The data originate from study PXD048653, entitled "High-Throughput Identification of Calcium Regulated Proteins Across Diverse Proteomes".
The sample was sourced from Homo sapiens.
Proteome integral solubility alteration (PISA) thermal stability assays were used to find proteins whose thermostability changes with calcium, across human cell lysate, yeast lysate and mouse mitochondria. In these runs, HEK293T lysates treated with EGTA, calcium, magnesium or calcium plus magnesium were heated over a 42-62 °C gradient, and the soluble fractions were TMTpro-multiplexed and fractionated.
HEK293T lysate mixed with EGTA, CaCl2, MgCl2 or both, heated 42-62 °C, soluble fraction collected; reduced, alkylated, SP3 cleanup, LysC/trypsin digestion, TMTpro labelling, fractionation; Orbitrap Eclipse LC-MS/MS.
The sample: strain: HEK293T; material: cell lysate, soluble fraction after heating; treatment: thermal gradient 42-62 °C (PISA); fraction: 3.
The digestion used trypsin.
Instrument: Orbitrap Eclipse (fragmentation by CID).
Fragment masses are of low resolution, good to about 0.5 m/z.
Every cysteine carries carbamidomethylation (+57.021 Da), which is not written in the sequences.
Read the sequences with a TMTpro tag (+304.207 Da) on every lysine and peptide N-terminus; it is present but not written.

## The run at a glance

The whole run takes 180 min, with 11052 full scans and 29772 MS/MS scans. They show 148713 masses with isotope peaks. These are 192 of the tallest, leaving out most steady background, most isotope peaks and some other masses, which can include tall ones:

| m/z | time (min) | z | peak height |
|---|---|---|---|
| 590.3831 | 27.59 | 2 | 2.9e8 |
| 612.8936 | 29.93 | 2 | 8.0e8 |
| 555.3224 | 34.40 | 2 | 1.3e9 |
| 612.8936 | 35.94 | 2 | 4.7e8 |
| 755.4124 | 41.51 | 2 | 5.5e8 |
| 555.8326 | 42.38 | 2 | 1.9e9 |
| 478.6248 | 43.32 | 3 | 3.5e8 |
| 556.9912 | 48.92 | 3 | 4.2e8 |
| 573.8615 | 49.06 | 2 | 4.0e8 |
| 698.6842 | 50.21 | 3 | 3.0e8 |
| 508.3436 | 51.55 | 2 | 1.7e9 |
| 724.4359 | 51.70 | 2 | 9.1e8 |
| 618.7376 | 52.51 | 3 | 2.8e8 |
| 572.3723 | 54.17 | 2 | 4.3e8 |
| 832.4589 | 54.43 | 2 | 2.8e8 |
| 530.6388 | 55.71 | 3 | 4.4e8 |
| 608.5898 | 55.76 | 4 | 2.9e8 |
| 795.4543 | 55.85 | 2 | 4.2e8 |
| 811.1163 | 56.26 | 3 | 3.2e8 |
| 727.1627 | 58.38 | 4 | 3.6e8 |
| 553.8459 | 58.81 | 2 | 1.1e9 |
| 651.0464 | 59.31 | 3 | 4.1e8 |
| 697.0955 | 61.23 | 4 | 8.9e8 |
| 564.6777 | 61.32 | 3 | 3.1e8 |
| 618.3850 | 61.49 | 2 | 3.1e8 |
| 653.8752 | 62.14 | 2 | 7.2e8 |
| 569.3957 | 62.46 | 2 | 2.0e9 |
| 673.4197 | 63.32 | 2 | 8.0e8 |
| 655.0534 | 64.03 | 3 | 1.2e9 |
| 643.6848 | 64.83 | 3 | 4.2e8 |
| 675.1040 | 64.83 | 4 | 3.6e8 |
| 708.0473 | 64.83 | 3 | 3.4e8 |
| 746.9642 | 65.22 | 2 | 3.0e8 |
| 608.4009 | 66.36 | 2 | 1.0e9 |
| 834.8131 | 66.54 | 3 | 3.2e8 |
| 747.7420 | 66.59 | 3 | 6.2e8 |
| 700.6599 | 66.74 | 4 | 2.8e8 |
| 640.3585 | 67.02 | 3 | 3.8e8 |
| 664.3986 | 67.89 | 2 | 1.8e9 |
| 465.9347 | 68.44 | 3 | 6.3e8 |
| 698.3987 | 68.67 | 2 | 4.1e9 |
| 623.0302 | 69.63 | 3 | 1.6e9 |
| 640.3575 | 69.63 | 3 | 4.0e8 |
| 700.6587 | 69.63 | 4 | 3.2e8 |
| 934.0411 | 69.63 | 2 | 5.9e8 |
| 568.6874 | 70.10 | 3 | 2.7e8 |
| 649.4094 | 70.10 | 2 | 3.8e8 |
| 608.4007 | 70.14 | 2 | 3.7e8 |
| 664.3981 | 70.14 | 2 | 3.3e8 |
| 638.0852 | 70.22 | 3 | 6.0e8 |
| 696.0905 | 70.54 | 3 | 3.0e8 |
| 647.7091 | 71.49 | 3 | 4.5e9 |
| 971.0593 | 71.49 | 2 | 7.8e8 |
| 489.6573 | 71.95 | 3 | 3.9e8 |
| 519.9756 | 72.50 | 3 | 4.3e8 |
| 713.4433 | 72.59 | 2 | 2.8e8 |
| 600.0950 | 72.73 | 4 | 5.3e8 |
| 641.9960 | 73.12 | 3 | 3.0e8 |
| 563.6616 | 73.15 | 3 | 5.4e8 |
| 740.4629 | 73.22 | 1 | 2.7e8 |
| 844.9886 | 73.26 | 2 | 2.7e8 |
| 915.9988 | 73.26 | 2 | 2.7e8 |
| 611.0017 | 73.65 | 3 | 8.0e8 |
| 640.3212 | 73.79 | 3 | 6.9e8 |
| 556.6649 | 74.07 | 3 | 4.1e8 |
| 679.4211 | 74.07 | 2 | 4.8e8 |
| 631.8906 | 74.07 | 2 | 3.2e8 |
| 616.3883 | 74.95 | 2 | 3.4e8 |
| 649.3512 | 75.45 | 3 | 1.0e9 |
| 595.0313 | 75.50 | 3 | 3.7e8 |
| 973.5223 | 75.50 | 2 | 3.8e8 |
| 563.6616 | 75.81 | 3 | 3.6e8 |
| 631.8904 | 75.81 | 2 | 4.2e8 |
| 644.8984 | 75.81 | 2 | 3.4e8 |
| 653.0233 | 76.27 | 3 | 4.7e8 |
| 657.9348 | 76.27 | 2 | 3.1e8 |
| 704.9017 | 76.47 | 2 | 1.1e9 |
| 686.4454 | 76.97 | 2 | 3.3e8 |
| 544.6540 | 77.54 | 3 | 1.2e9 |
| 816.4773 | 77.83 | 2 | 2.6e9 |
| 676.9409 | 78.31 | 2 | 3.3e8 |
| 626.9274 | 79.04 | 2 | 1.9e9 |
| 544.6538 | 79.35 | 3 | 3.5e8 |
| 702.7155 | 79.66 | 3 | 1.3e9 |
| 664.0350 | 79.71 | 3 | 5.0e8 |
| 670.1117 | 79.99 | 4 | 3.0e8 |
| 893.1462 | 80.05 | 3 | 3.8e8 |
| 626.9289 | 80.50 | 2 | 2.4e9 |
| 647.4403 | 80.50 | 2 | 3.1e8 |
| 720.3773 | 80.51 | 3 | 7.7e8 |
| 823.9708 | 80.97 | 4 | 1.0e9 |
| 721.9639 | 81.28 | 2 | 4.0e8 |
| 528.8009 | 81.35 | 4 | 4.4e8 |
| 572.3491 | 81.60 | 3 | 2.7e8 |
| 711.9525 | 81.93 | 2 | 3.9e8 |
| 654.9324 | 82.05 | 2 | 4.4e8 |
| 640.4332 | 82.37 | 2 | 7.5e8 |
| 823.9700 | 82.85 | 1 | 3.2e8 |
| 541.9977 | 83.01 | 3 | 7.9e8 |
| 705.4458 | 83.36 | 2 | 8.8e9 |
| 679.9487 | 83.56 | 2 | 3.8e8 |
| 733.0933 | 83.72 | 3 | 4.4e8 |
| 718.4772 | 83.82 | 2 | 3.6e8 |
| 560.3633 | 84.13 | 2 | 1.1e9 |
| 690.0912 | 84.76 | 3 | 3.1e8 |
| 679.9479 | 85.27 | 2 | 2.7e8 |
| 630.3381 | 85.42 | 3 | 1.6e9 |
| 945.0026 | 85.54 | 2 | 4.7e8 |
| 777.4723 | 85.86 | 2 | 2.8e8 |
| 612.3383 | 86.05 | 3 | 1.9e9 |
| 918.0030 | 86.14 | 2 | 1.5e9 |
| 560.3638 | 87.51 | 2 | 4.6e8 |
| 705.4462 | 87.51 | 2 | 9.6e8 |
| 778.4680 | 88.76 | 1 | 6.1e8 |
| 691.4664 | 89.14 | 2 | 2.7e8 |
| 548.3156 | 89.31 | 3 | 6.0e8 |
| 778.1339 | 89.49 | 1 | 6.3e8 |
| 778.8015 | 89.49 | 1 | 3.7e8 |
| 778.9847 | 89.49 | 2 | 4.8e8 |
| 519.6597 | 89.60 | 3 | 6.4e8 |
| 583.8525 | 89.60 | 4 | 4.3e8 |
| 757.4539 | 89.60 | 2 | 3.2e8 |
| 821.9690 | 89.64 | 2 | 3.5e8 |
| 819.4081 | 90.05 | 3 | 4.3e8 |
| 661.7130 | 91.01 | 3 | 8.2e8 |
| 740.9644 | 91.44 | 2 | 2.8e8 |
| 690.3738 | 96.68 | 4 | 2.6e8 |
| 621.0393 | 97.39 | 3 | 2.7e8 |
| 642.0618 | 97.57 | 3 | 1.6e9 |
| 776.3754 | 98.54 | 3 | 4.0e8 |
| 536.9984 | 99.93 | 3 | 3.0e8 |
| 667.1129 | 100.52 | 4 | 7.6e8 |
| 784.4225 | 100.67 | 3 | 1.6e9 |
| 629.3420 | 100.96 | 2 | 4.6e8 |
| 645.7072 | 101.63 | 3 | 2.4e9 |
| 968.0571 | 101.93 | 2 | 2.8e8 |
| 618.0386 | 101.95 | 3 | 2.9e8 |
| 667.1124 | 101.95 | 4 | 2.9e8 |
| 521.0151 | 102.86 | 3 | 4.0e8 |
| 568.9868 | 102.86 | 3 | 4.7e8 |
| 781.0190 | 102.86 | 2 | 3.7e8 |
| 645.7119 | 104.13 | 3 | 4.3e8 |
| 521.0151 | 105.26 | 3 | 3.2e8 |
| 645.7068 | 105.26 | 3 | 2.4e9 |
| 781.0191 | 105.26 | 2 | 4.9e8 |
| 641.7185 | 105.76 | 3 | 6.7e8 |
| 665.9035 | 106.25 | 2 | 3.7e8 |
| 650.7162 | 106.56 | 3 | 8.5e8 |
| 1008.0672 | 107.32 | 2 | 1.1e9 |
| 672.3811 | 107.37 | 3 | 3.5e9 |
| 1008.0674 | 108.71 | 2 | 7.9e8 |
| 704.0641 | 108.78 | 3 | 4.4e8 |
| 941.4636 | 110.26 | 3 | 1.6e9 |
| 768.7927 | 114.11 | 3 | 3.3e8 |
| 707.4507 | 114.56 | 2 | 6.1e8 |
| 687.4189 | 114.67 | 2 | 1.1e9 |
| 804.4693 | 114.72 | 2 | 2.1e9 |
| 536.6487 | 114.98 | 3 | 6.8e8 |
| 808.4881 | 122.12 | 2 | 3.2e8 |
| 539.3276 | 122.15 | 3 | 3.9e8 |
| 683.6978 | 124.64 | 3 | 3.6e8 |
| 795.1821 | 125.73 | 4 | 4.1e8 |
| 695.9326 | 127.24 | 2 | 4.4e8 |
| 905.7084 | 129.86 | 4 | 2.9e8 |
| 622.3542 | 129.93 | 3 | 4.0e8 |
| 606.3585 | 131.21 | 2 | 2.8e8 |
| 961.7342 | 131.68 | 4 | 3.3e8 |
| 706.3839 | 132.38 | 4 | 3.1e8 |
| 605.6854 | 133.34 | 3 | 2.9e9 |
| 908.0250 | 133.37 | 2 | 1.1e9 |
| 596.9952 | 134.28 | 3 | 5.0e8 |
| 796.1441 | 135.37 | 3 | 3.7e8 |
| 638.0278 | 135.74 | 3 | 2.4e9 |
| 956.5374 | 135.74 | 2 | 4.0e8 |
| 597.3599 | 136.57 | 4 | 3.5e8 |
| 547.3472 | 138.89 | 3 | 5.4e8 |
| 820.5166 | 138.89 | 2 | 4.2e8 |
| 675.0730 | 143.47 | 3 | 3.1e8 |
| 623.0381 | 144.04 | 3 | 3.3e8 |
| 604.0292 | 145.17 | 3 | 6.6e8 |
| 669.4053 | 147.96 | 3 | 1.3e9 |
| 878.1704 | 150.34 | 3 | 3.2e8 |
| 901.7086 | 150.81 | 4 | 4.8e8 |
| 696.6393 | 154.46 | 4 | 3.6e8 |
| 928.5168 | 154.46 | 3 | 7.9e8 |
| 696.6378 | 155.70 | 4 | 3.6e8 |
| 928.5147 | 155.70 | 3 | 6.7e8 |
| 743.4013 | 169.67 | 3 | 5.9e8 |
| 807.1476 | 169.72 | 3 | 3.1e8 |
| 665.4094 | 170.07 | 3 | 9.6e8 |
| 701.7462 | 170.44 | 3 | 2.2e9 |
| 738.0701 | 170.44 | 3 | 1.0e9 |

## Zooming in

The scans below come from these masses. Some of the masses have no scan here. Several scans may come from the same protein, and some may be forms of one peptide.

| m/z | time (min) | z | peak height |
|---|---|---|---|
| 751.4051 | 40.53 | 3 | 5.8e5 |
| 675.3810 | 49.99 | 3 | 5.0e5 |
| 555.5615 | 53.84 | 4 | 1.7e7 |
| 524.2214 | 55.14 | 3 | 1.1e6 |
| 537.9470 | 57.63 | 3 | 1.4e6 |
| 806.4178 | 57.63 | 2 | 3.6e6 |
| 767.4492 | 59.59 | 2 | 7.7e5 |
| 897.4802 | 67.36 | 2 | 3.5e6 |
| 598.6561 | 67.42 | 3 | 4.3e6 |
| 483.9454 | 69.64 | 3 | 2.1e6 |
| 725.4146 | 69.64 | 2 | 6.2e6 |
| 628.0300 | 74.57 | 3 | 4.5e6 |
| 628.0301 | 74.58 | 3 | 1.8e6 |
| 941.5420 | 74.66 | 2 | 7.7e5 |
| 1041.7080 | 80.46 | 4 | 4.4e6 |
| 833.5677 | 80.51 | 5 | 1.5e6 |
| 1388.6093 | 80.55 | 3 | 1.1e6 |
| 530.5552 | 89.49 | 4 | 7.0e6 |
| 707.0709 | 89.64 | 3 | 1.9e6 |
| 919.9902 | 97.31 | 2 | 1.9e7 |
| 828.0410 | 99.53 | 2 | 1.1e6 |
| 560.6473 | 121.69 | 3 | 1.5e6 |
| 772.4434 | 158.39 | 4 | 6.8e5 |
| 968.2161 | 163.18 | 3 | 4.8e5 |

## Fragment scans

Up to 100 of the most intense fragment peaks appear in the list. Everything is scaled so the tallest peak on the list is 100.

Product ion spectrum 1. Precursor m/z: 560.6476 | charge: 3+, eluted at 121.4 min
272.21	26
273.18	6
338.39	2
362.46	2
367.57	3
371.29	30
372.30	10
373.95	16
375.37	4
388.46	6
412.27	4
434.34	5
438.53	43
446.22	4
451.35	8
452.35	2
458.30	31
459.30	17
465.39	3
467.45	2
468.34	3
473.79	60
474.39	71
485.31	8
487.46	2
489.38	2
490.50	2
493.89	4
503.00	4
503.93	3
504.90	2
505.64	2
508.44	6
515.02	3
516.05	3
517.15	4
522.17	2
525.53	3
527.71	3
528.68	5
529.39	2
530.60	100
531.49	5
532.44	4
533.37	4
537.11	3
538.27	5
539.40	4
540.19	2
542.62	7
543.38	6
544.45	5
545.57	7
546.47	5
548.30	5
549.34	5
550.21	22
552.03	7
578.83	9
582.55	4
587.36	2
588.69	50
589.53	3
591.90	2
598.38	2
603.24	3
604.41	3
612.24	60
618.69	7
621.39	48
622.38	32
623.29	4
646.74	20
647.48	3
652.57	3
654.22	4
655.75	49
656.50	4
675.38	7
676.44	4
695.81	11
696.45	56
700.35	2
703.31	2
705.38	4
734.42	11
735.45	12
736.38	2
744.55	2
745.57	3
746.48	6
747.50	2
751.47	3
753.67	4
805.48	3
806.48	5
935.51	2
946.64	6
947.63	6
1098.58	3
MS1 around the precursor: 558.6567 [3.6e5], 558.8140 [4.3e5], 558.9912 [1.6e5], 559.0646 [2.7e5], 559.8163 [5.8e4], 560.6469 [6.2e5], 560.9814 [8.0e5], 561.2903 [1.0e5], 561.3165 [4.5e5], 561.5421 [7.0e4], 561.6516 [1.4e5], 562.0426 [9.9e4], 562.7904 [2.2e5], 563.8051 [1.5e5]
Ions assigned: 272.21 y2, 371.29 y3, 372.30 y3 13C, 373.95 b5++, 438.53 b6++, 458.30 y4, 473.79 b7++, 530.60 b8++, 612.24 b9++, 621.39 y5, 655.75 b10++, 675.38 b4, 676.44 b4 13C, 695.81 b11-H2O++, 734.42 y6, 746.48 b5, 747.50 b5 13C, 805.48 y7, 946.64 b7
Suggested sequence: AADIAEALYSVPR, 90%

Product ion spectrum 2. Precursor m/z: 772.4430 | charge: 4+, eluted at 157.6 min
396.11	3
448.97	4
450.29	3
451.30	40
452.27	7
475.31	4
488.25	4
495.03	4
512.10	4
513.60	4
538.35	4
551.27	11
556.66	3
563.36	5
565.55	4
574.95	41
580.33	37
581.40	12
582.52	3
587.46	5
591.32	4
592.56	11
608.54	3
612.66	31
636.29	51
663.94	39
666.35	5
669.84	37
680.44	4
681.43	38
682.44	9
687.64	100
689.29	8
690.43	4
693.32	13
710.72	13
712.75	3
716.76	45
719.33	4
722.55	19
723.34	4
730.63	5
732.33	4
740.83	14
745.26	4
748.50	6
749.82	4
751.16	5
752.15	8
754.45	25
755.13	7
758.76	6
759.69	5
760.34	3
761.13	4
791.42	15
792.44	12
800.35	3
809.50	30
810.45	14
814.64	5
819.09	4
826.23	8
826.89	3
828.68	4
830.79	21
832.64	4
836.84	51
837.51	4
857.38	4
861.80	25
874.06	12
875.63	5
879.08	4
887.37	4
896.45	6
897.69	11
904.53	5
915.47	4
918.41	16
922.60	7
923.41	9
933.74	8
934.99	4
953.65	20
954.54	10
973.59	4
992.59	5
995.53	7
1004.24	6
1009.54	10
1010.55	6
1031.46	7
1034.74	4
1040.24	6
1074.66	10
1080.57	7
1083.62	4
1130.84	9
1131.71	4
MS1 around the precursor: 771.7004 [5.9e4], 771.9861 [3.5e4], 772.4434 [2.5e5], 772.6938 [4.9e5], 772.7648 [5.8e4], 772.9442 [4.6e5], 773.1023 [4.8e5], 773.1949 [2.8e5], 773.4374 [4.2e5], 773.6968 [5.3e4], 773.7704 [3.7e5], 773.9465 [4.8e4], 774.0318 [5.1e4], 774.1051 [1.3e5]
Ions assigned: 451.30 y1, 452.27 y1 13C, 580.33 y2, 581.40 y2 13C, 592.56 b8++, 681.43 y3, 682.44 y3 13C, 740.83 b11++, 791.42 y4-H2O, 809.50 y4, 810.45 y4 13C, 861.80 b14++, 918.41 b15++, 922.60 y5, 953.65 b16++, 1009.54 y6, 1010.55 y6 13C, 1080.57 y7, 1130.84 b20-H2O++
Suggested sequence: MQLHGIAQPVTAVALATASLQTEK, 99%

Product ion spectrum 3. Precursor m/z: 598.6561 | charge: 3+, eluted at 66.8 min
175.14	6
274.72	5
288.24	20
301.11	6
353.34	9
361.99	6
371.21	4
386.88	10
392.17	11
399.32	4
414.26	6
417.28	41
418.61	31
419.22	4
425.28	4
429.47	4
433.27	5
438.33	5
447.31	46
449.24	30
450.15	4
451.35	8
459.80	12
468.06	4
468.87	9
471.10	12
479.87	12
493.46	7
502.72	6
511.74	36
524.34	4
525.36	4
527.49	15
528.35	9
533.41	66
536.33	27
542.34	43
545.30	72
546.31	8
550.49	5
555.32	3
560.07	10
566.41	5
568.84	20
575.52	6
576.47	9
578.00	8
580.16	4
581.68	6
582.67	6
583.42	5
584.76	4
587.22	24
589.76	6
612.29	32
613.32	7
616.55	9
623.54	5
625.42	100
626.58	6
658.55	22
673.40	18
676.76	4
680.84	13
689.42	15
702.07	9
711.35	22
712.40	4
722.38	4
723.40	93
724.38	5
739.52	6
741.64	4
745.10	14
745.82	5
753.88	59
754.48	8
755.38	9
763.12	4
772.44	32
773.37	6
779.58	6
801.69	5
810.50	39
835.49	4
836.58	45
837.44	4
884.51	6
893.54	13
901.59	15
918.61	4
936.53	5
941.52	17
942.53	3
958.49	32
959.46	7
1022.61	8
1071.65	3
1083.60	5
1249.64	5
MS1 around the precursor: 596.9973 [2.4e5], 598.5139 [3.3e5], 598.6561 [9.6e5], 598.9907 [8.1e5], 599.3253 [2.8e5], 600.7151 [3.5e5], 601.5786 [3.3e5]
Ions assigned: 175.14 y1, 288.24 y2, 386.88 y6++, 392.17 b1, 399.32 y3-H2O, 417.28 y3, 447.31 b6++, 451.35 y7++, 479.87 y8++, 493.46 b2, 511.74 b7++, 527.49 y9-H2O++, 536.33 y9++, 545.30 y4, 546.31 y4 13C, 560.07 b8-H2O++, 566.41 a3, 568.84 b8++, 616.55 b9-H2O++, 625.42 b9++, 658.55 y5, 680.84 b10-H2O++ or b10-NH3++, 689.42 b10++, 702.07 y12++, 723.40 b4, 724.38 b4 13C, 745.10 b11-H2O++, 753.88 b11++, 755.38 y6-NH3, 772.44 y6, 773.37 y6 13C, 810.50 b12++, 836.58 b5, 837.44 b5 13C, 884.51 y7-NH3, 893.54 b6, 901.59 y7, 941.52 y8-NH3, 942.53 y8-NH3 13C, 958.49 y8, 959.46 y8 13C, 1022.61 b7, 1071.65 y9, 1249.64 b9
Suggested sequence: STTELGENLQELR, 99%

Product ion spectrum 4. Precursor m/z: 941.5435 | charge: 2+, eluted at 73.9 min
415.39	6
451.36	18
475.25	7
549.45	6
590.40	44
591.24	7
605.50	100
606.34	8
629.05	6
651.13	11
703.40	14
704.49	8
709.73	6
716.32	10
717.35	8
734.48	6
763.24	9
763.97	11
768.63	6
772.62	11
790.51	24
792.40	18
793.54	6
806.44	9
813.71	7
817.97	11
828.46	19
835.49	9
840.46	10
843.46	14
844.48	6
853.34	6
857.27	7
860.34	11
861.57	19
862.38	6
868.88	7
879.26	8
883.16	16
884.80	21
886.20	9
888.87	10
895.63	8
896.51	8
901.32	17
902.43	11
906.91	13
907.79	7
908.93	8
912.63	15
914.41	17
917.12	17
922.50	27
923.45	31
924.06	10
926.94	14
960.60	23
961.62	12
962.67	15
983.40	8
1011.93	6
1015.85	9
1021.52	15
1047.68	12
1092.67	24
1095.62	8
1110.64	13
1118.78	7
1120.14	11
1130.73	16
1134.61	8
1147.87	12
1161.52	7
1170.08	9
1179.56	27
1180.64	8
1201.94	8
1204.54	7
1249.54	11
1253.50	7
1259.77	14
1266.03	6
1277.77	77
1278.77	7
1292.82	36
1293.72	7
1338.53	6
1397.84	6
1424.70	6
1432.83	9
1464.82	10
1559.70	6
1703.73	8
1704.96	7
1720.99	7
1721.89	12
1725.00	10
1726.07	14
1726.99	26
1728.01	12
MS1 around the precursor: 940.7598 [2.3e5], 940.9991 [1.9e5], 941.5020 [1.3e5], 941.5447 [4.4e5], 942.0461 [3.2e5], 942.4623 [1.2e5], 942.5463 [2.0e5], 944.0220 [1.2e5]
Ions assigned: 451.36 y1, 475.25 b2, 590.40 b3, 591.24 b3 13C, 605.50 y3, 606.34 y3 13C, 703.40 b4, 734.48 y4, 790.51 b5, 835.49 y5, 843.46 b6-H2O, 844.48 b6-H2O 13C, 861.57 b6, 862.38 b6 13C, 922.50 y6, 960.60 b7, 961.62 b7 13C, 1021.52 y7, 1047.68 b8, 1092.67 y8, 1130.73 b9-H2O, 1179.56 y9, 1180.64 y9 13C, 1259.77 b10-H2O, 1277.77 b10, 1278.77 b10 13C, 1292.82 y10, 1293.72 y10 13C, 1464.82 y12
Suggested sequence: LGDISAVSTEPGK, 99%

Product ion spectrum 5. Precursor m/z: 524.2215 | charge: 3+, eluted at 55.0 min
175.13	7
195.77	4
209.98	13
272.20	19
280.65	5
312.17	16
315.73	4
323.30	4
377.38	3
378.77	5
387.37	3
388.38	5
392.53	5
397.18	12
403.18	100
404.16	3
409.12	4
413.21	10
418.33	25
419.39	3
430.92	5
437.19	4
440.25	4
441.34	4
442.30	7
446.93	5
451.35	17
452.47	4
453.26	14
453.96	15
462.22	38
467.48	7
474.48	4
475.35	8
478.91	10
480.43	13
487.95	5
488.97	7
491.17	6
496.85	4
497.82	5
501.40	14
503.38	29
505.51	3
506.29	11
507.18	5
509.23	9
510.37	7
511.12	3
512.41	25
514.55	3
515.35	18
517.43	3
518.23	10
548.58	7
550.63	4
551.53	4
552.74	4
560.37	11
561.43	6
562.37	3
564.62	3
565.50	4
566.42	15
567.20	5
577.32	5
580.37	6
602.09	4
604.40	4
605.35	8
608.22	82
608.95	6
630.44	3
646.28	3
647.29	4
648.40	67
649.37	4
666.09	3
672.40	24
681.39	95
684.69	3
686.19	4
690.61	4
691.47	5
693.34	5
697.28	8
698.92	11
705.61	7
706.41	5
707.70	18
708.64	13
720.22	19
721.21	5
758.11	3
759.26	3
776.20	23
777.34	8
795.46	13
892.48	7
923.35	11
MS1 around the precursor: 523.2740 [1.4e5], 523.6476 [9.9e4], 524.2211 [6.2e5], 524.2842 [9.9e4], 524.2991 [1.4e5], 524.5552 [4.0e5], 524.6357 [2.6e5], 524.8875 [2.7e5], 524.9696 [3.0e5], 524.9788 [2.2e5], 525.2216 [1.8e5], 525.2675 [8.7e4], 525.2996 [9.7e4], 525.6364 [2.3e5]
Ions assigned: no ion series assigned
Suggested sequence: unassigned

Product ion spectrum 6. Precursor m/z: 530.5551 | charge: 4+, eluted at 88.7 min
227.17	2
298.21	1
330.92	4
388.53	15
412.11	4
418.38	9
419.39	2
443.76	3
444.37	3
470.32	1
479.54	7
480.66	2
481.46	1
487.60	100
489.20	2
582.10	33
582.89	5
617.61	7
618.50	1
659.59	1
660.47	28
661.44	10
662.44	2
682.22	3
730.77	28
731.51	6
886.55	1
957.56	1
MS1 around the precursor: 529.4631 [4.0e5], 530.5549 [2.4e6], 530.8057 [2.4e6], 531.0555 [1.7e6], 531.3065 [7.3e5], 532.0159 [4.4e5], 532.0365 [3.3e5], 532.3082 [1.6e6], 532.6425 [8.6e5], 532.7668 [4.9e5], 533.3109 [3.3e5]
Ions assigned: 330.92 b3++, 388.53 y10+++, 412.11 y11+++, 418.38 b1, 419.39 b1 13C, 443.76 b5++, 479.54 b6++, 487.60 y13+++, 582.10 y10++, 617.61 y11++, 660.47 b3, 661.44 b3 13C, 682.22 y12++, 730.77 y13++
Suggested sequence: LLEPEAPGLCRPPLPR, 90%

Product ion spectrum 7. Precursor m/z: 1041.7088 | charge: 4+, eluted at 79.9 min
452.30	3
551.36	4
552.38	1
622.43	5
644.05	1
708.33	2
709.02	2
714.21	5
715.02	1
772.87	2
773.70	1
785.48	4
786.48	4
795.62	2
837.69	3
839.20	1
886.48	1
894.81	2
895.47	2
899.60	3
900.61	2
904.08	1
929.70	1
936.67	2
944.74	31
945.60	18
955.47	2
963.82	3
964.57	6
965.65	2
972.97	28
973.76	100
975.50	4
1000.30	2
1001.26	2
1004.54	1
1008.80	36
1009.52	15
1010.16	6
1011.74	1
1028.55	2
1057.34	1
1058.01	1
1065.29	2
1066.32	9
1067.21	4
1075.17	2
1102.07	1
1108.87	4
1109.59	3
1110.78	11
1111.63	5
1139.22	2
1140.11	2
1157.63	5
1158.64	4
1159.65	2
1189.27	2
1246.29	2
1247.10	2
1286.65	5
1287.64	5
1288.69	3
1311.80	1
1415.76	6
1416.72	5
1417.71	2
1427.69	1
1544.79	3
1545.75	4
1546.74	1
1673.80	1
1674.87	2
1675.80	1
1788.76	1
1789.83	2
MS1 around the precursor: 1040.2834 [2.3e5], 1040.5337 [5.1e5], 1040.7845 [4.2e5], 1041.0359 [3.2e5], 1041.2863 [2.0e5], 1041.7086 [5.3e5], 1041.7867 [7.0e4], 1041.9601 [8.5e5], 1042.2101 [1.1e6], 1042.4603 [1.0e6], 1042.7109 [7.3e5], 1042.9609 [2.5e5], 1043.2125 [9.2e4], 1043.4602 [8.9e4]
Ions assigned: 452.30 b1, 551.36 b2, 552.38 b2 13C, 622.43 b3, 772.87 b10++, 785.48 b4, 899.60 b5, 944.74 y19++, 972.97 y20++, 1008.80 y21++, 1009.52 y10-H2O, 1110.78 b16++, 1157.63 b7, 1158.64 b7 13C, 1286.65 b8, 1287.64 b8 13C, 1415.76 b9, 1416.72 b9 13C, 1544.79 b10, 1545.75 b10 13C
Suggested sequence: FVAYNEEEEEEDCSLAGPNSYPGSTGAAVGAHDACR, 99%

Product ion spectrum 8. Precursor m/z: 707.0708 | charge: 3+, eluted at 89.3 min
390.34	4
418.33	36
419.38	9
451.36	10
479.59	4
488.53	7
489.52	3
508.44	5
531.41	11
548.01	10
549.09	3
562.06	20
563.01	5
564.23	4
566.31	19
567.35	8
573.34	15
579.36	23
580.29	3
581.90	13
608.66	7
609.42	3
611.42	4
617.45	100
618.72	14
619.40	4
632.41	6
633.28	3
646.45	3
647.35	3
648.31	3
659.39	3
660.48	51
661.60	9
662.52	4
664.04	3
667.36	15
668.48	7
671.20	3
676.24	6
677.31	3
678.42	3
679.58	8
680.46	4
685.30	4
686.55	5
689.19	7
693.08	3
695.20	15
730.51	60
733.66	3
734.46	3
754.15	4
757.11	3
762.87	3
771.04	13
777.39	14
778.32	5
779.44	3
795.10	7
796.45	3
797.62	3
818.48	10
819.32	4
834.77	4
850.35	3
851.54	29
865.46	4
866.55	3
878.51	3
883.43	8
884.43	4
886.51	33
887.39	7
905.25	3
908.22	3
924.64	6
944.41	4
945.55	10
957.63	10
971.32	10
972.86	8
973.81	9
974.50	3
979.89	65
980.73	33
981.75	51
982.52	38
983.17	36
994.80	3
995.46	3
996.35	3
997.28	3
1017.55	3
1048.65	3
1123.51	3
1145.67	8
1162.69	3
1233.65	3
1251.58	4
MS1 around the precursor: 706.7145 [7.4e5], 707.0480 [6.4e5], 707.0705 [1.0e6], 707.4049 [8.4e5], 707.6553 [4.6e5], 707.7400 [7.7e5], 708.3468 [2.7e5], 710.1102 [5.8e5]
The same neutral mass as scan 6, in a different charge state. The peaks in common include that scan's b1, b3, y10++, y11++ and y13++.
Ions assigned: 390.34 a1, 418.33 b1, 419.38 b1 13C, 531.41 b2, 579.36 y5, 580.29 y5 13C, 581.90 y10++, 617.45 y11++, 632.41 a3, 660.48 b3, 661.60 b3 13C, 730.51 y13++, 771.04 b11++, 851.54 y15++, 878.51 y7-NH3, 886.51 b5, 887.39 b5 13C, 957.63 b6, 1145.67 y10-NH3, 1162.69 y10, 1233.65 y11
Suggested sequence: LLEPEAPGLCRPPLPR, 99%

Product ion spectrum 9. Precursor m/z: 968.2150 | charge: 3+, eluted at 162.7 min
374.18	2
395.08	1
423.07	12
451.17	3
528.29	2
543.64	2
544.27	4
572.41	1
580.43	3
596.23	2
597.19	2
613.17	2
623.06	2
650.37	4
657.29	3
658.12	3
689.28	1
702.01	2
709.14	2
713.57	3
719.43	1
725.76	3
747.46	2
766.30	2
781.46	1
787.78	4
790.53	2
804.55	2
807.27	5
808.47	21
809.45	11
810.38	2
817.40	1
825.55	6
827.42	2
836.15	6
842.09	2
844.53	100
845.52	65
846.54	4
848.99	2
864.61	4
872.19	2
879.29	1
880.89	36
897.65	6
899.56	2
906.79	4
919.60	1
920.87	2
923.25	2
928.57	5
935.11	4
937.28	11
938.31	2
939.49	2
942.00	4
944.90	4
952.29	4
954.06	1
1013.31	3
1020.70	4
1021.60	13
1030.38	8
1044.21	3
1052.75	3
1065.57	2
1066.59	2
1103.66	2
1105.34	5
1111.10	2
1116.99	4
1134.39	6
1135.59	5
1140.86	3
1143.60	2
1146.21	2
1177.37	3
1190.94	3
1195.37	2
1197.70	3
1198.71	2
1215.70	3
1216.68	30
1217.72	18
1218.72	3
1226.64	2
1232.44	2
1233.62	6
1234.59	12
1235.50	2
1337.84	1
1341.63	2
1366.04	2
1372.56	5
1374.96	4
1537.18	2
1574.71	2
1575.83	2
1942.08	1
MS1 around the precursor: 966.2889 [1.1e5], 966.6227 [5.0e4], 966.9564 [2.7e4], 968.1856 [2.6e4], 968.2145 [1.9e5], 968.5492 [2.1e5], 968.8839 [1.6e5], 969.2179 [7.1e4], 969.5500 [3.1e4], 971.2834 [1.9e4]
Ions assigned: 423.07 y6++, 451.17 y1, 808.47 b5, 809.45 b5 13C, 844.53 y6, 845.52 y6 13C, 880.89 b14++, 937.28 b15++, 1103.66 b8, 1143.60 y9, 1197.70 y10-NH3, 1198.71 y10-NH3 13C, 1216.68 b9, 1217.72 b9 13C, 1226.64 b22++, 1234.59 y22++, 1574.71 b12, 1575.83 b12 13C
Suggested sequence: MTLGTPPTLPNFNALSVPPAGAK, 99%

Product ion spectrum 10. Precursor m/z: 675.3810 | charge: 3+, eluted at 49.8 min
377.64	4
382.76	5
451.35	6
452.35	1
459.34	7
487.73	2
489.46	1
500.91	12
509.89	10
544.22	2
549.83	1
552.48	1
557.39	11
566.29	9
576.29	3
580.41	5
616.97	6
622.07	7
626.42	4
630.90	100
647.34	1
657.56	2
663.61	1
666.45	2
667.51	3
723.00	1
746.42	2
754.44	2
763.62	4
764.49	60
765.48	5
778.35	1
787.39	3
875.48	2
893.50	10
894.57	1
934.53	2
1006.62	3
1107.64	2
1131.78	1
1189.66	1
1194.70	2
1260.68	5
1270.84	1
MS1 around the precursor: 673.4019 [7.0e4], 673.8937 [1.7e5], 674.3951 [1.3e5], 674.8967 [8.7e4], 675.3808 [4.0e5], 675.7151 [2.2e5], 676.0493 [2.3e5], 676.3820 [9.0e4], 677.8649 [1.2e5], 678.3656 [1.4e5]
Ions assigned: 382.76 y4++, 451.35 y1, 452.35 y1 13C, 459.34 b5++, 500.91 b6-H2O++, 509.89 b6++, 557.39 b7-H2O++, 566.29 b7++, 580.41 y2, 622.07 b8-H2O++, 626.42 b3, 630.90 b8++, 667.51 y3, 746.42 y4-H2O, 754.44 b4, 764.49 y4, 765.48 y4 13C, 787.39 b11++, 875.48 y5-H2O, 893.50 y5, 894.57 y5 13C, 1006.62 y6, 1107.64 y7, 1260.68 b8
Suggested sequence: ALHQYTLEPSEK, 99%

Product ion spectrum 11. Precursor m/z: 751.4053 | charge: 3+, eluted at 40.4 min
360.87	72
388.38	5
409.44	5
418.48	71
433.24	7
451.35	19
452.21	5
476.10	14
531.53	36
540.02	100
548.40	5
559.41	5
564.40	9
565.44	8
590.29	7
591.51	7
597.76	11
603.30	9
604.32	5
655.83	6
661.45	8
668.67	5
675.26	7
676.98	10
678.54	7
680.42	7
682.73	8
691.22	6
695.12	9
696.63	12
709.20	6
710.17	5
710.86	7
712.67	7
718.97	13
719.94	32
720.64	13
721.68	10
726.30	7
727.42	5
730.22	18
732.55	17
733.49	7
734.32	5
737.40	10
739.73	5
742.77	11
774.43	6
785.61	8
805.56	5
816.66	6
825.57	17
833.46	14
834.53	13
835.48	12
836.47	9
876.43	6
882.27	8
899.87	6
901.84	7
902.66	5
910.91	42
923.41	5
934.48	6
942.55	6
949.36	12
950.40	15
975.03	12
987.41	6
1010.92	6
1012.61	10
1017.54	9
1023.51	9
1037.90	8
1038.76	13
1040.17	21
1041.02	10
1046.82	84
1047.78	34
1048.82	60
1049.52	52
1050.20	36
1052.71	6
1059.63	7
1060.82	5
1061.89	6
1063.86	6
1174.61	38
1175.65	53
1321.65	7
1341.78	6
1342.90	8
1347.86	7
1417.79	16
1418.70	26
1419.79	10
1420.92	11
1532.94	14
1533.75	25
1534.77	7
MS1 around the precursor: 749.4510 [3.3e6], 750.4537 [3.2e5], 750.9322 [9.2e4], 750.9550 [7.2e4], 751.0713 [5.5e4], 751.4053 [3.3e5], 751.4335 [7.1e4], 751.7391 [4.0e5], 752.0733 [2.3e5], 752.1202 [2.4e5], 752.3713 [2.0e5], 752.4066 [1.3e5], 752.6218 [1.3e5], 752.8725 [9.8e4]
Ions assigned: 360.87 y3++, 418.48 y4++, 433.24 b1, 451.35 y1, 452.21 y1 13C, 476.10 y5++, 540.02 y6++, 597.76 y7++, 603.30 b3, 720.64 y3, 732.55 b4, 733.49 b4 13C, 825.57 y11++, 833.46 b5, 882.27 y12++, 910.91 y13++, 950.40 y5, 1059.63 b7, 1060.82 b7 13C, 1174.61 b8, 1417.79 b10
Suggested sequence: QGIETPEDQN[Deamidated]DLRK, 95%

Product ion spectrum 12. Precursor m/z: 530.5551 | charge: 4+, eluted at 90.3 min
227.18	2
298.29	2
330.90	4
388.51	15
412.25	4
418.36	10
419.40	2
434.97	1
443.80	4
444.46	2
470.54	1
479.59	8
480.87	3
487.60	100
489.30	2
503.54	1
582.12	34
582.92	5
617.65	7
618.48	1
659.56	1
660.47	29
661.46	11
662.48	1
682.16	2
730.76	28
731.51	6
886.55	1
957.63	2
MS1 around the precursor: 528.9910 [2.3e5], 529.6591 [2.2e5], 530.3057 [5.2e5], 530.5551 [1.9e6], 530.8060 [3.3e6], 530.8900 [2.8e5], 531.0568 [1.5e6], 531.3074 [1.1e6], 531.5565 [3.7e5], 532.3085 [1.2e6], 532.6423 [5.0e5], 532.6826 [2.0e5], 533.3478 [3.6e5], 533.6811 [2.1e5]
Same precursor as scan 6, but 2 min later. The peaks in common include scan 6's b5++, y10++, y10+++, y11++, y11+++, y12++, y13++ and y13+++.
Ions assigned: 330.90 b3++, 388.51 y10+++, 412.25 y11+++, 418.36 b1, 419.40 b1 13C, 443.80 b5++, 487.60 y13+++, 582.12 y10++, 617.65 y11++, 660.47 b3, 661.46 b3 13C, 682.16 y12++, 730.76 y13++, 957.63 b6
Suggested sequence: LLEPEAPGLCRPPLPR, 90%

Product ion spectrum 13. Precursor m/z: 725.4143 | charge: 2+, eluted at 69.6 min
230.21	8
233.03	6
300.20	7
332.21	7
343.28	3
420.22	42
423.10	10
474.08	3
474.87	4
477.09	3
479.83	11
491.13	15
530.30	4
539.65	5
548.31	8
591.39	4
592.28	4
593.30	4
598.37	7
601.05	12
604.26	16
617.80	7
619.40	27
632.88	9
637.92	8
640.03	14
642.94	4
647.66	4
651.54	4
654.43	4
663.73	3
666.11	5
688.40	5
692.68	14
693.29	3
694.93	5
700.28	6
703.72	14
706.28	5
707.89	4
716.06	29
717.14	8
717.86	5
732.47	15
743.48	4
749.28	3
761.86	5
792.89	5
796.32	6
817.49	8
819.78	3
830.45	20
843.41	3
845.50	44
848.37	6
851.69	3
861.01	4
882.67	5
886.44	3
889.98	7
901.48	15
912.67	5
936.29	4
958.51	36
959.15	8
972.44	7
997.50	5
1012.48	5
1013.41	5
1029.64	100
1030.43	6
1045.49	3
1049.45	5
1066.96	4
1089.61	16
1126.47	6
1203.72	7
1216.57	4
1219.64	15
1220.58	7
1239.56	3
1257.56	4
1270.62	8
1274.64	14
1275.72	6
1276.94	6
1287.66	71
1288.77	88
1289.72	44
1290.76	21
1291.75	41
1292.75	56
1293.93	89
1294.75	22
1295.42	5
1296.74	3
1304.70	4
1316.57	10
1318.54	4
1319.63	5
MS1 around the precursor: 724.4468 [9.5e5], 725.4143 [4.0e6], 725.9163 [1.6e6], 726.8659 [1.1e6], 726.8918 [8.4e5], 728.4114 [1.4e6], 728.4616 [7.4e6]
Ions assigned: 420.22 b1, 491.13 y4, 530.30 b2-H2O, 548.31 b2, 591.39 a3, 604.26 y5, 619.40 b3, 716.06 precursor-H2O++, 732.47 b4, 817.49 a5, 830.45 y7, 845.50 b5, 901.48 y8, 958.51 b6, 1012.48 y9-NH3, 1029.64 y9, 1089.61 b7, 1203.72 b8, 1257.56 b9-NH3, 1274.64 b9, 1275.72 b9 13C
Suggested sequence: DQALILMNAR as its M+1 isotope, 99%

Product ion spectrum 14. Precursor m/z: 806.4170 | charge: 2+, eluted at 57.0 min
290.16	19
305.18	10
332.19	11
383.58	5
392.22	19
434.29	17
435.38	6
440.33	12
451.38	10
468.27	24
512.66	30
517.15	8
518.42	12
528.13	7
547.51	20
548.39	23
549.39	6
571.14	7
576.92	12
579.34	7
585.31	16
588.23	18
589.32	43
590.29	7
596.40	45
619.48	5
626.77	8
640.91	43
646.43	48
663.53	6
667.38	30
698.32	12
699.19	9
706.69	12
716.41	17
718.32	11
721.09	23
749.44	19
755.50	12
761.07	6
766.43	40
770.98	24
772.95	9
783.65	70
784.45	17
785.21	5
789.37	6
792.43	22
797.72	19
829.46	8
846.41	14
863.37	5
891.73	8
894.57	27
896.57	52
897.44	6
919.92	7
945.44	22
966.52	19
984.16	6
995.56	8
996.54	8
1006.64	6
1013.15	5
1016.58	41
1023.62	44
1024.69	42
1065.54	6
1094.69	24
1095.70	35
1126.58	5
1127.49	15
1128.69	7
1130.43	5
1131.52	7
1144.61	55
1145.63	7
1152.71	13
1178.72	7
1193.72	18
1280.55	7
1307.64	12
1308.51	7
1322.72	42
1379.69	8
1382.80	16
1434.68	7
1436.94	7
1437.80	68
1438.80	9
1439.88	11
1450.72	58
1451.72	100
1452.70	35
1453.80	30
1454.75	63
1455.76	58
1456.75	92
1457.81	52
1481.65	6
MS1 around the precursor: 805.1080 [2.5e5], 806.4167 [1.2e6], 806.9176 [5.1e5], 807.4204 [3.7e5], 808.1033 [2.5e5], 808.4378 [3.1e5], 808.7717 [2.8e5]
Ions assigned: 290.16 y2, 440.33 a1, 468.27 b1, 518.42 y4, 579.34 b2-NH3, 589.32 y5, 590.29 y5 13C, 596.40 b2, 667.38 b3, 718.32 y6, 749.44 b4-NH3, 766.43 b4, 797.72 precursor-H2O++, 829.46 y7-NH3, 846.41 y7, 894.57 b5, 945.44 y8, 995.56 a6, 1006.64 b6-NH3, 1016.58 y9, 1023.62 b6, 1094.69 b7, 1126.58 y10-H2O, 1144.61 y10, 1145.63 y10 13C, 1193.72 b8, 1322.72 b9, 1437.80 b10, 1438.80 b10 13C
Suggested sequence: YQAVQEAVEDR, 99%

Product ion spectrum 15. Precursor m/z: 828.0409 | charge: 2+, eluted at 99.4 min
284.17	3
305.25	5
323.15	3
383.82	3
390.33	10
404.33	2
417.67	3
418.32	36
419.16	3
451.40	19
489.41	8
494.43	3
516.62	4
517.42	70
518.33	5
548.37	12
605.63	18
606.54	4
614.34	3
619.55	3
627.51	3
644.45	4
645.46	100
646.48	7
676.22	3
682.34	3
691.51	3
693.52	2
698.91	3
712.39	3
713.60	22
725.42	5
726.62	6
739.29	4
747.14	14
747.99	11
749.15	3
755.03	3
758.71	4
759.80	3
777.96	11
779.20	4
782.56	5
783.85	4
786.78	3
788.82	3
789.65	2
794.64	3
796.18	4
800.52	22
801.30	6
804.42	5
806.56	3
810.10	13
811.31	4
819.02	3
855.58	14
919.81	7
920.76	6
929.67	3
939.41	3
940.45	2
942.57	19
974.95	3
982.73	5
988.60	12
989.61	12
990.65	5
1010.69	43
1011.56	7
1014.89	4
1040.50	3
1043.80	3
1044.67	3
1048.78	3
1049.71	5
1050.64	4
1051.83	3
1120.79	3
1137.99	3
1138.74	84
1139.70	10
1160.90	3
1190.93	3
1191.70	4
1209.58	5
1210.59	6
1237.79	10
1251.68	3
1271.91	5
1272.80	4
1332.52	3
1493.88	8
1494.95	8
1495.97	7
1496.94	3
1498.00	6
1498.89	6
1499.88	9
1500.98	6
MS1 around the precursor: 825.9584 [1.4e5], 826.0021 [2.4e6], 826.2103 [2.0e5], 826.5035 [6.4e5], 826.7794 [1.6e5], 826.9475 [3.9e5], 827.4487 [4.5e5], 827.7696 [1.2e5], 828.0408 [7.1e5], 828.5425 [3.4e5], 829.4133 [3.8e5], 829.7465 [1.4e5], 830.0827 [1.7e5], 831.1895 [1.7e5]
Ions assigned: 390.33 a1, 418.32 b1, 419.16 b1 13C, 451.40 y1, 489.41 a2, 517.42 b2, 518.33 b2 13C, 548.37 y2, 627.51 y3-H2O, 645.46 y3, 646.48 y3 13C, 713.60 b4, 782.56 b5-H2O, 800.52 b5, 855.58 y5, 942.57 y6, 982.73 a7, 1010.69 b7, 1011.56 b7 13C, 1120.79 y8-H2O, 1138.74 y8, 1139.70 y8 13C, 1237.79 y9
Suggested sequence: LVPVSPLPPK, 99%

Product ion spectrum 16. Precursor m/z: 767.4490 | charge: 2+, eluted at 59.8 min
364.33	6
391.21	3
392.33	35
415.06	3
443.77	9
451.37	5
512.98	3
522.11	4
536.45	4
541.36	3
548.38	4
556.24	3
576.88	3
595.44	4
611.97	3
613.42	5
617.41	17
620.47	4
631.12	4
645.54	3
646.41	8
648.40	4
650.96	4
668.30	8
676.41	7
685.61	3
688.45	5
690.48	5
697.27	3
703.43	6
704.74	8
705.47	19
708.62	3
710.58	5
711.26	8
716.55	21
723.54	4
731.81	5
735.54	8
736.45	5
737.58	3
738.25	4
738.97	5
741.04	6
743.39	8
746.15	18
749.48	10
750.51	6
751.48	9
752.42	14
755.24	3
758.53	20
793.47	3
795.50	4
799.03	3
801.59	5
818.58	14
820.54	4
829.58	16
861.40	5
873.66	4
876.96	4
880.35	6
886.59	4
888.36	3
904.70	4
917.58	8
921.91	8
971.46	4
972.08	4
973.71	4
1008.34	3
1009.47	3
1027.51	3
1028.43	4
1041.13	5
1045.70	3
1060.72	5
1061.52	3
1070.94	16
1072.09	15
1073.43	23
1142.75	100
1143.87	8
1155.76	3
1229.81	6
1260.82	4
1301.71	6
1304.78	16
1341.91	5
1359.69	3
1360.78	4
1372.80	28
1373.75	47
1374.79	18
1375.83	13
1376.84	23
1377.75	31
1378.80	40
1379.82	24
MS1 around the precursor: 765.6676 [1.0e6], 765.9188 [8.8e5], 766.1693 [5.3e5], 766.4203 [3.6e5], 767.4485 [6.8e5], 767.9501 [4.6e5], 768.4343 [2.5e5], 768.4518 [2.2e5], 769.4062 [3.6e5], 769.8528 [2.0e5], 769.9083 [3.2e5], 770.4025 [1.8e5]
Ions assigned: 364.33 a1, 392.33 b1, 617.41 b3, 648.40 y6, 705.47 y7, 716.55 b4, 758.53 precursor-H2O++, 818.58 y8, 829.58 b5, 886.59 b6, 917.58 y9, 973.71 b7, 1045.70 y10, 1060.72 b8, 1142.75 y11, 1143.87 y11 13C, 1155.76 b9-H2O, 1260.82 b10, 1341.91 b11-H2O
Suggested sequence: SPQVLGSSLSVR, 99%

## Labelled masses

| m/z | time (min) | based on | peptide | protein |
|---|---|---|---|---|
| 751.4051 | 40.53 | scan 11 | QGIETPEDQN[Deamidated]DLRK | SF1 |
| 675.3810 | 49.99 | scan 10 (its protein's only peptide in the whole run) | ALHQYTLEPSEK | COPG2 (rests on one peptide) |
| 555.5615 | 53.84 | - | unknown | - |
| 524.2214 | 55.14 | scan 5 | unknown | - |
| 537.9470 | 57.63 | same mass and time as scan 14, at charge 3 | YQAVQEAVEDR | UTRN |
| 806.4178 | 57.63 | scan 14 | YQAVQEAVEDR | UTRN |
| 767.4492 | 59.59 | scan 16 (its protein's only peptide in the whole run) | SPQVLGSSLSVR | BCL9L (rests on one peptide) |
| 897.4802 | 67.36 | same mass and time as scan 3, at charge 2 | STTELGENLQELR | UTRN |
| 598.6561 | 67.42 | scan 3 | STTELGENLQELR | UTRN |
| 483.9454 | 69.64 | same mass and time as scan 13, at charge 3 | DQALILMNAR as its M+1 isotope | UTRN |
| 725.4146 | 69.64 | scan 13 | DQALILMNAR as its M+1 isotope | UTRN |
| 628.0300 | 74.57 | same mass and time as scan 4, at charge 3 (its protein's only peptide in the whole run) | LGDISAVSTEPGK | PLEKHM2 (rests on one peptide) |
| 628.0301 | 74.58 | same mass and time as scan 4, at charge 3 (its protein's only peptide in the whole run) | LGDISAVSTEPGK | PLEKHM2 (rests on one peptide) |
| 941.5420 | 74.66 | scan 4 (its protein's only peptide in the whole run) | LGDISAVSTEPGK | PLEKHM2 (rests on one peptide) |
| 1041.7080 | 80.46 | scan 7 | FVAYNEEEEEEDCSLAGPNSYPGSTGAAVGAHDACR | AFDN |
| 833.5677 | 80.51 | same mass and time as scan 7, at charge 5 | FVAYNEEEEEEDCSLAGPNSYPGSTGAAVGAHDACR | AFDN |
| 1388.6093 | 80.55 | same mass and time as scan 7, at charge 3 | FVAYNEEEEEEDCSLAGPNSYPGSTGAAVGAHDACR | AFDN |
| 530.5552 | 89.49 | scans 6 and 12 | LLEPEAPGLCRPPLPR | AFDN |
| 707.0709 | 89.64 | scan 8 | LLEPEAPGLCRPPLPR | AFDN |
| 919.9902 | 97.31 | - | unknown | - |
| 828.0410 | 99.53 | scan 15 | LVPVSPLPPK | MOCS3 |
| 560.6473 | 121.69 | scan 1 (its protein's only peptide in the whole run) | AADIAEALYSVPR | EBF2 (or a close relative) (rests on one peptide) |
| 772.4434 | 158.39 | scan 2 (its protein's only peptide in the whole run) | MQLHGIAQPVTAVALATASLQTEK | GABPA (rests on one peptide) |
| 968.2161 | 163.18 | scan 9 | MTLGTPPTLPNFNALSVPPAGAK | SCYL2 |

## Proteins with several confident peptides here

- Scans 3, 13 and 14: 3 peptides of Utrophin (UTRN, P46939). These scans cover residues 886-896, 1709-1718 and 2111-2123 of its 3433 residues.
- Scans 6, 7, 8 and 12: 2 peptides of Afadin (AFDN, P55196). These scans cover residues 1675-1690 and 1730-1765 of its 1824 residues.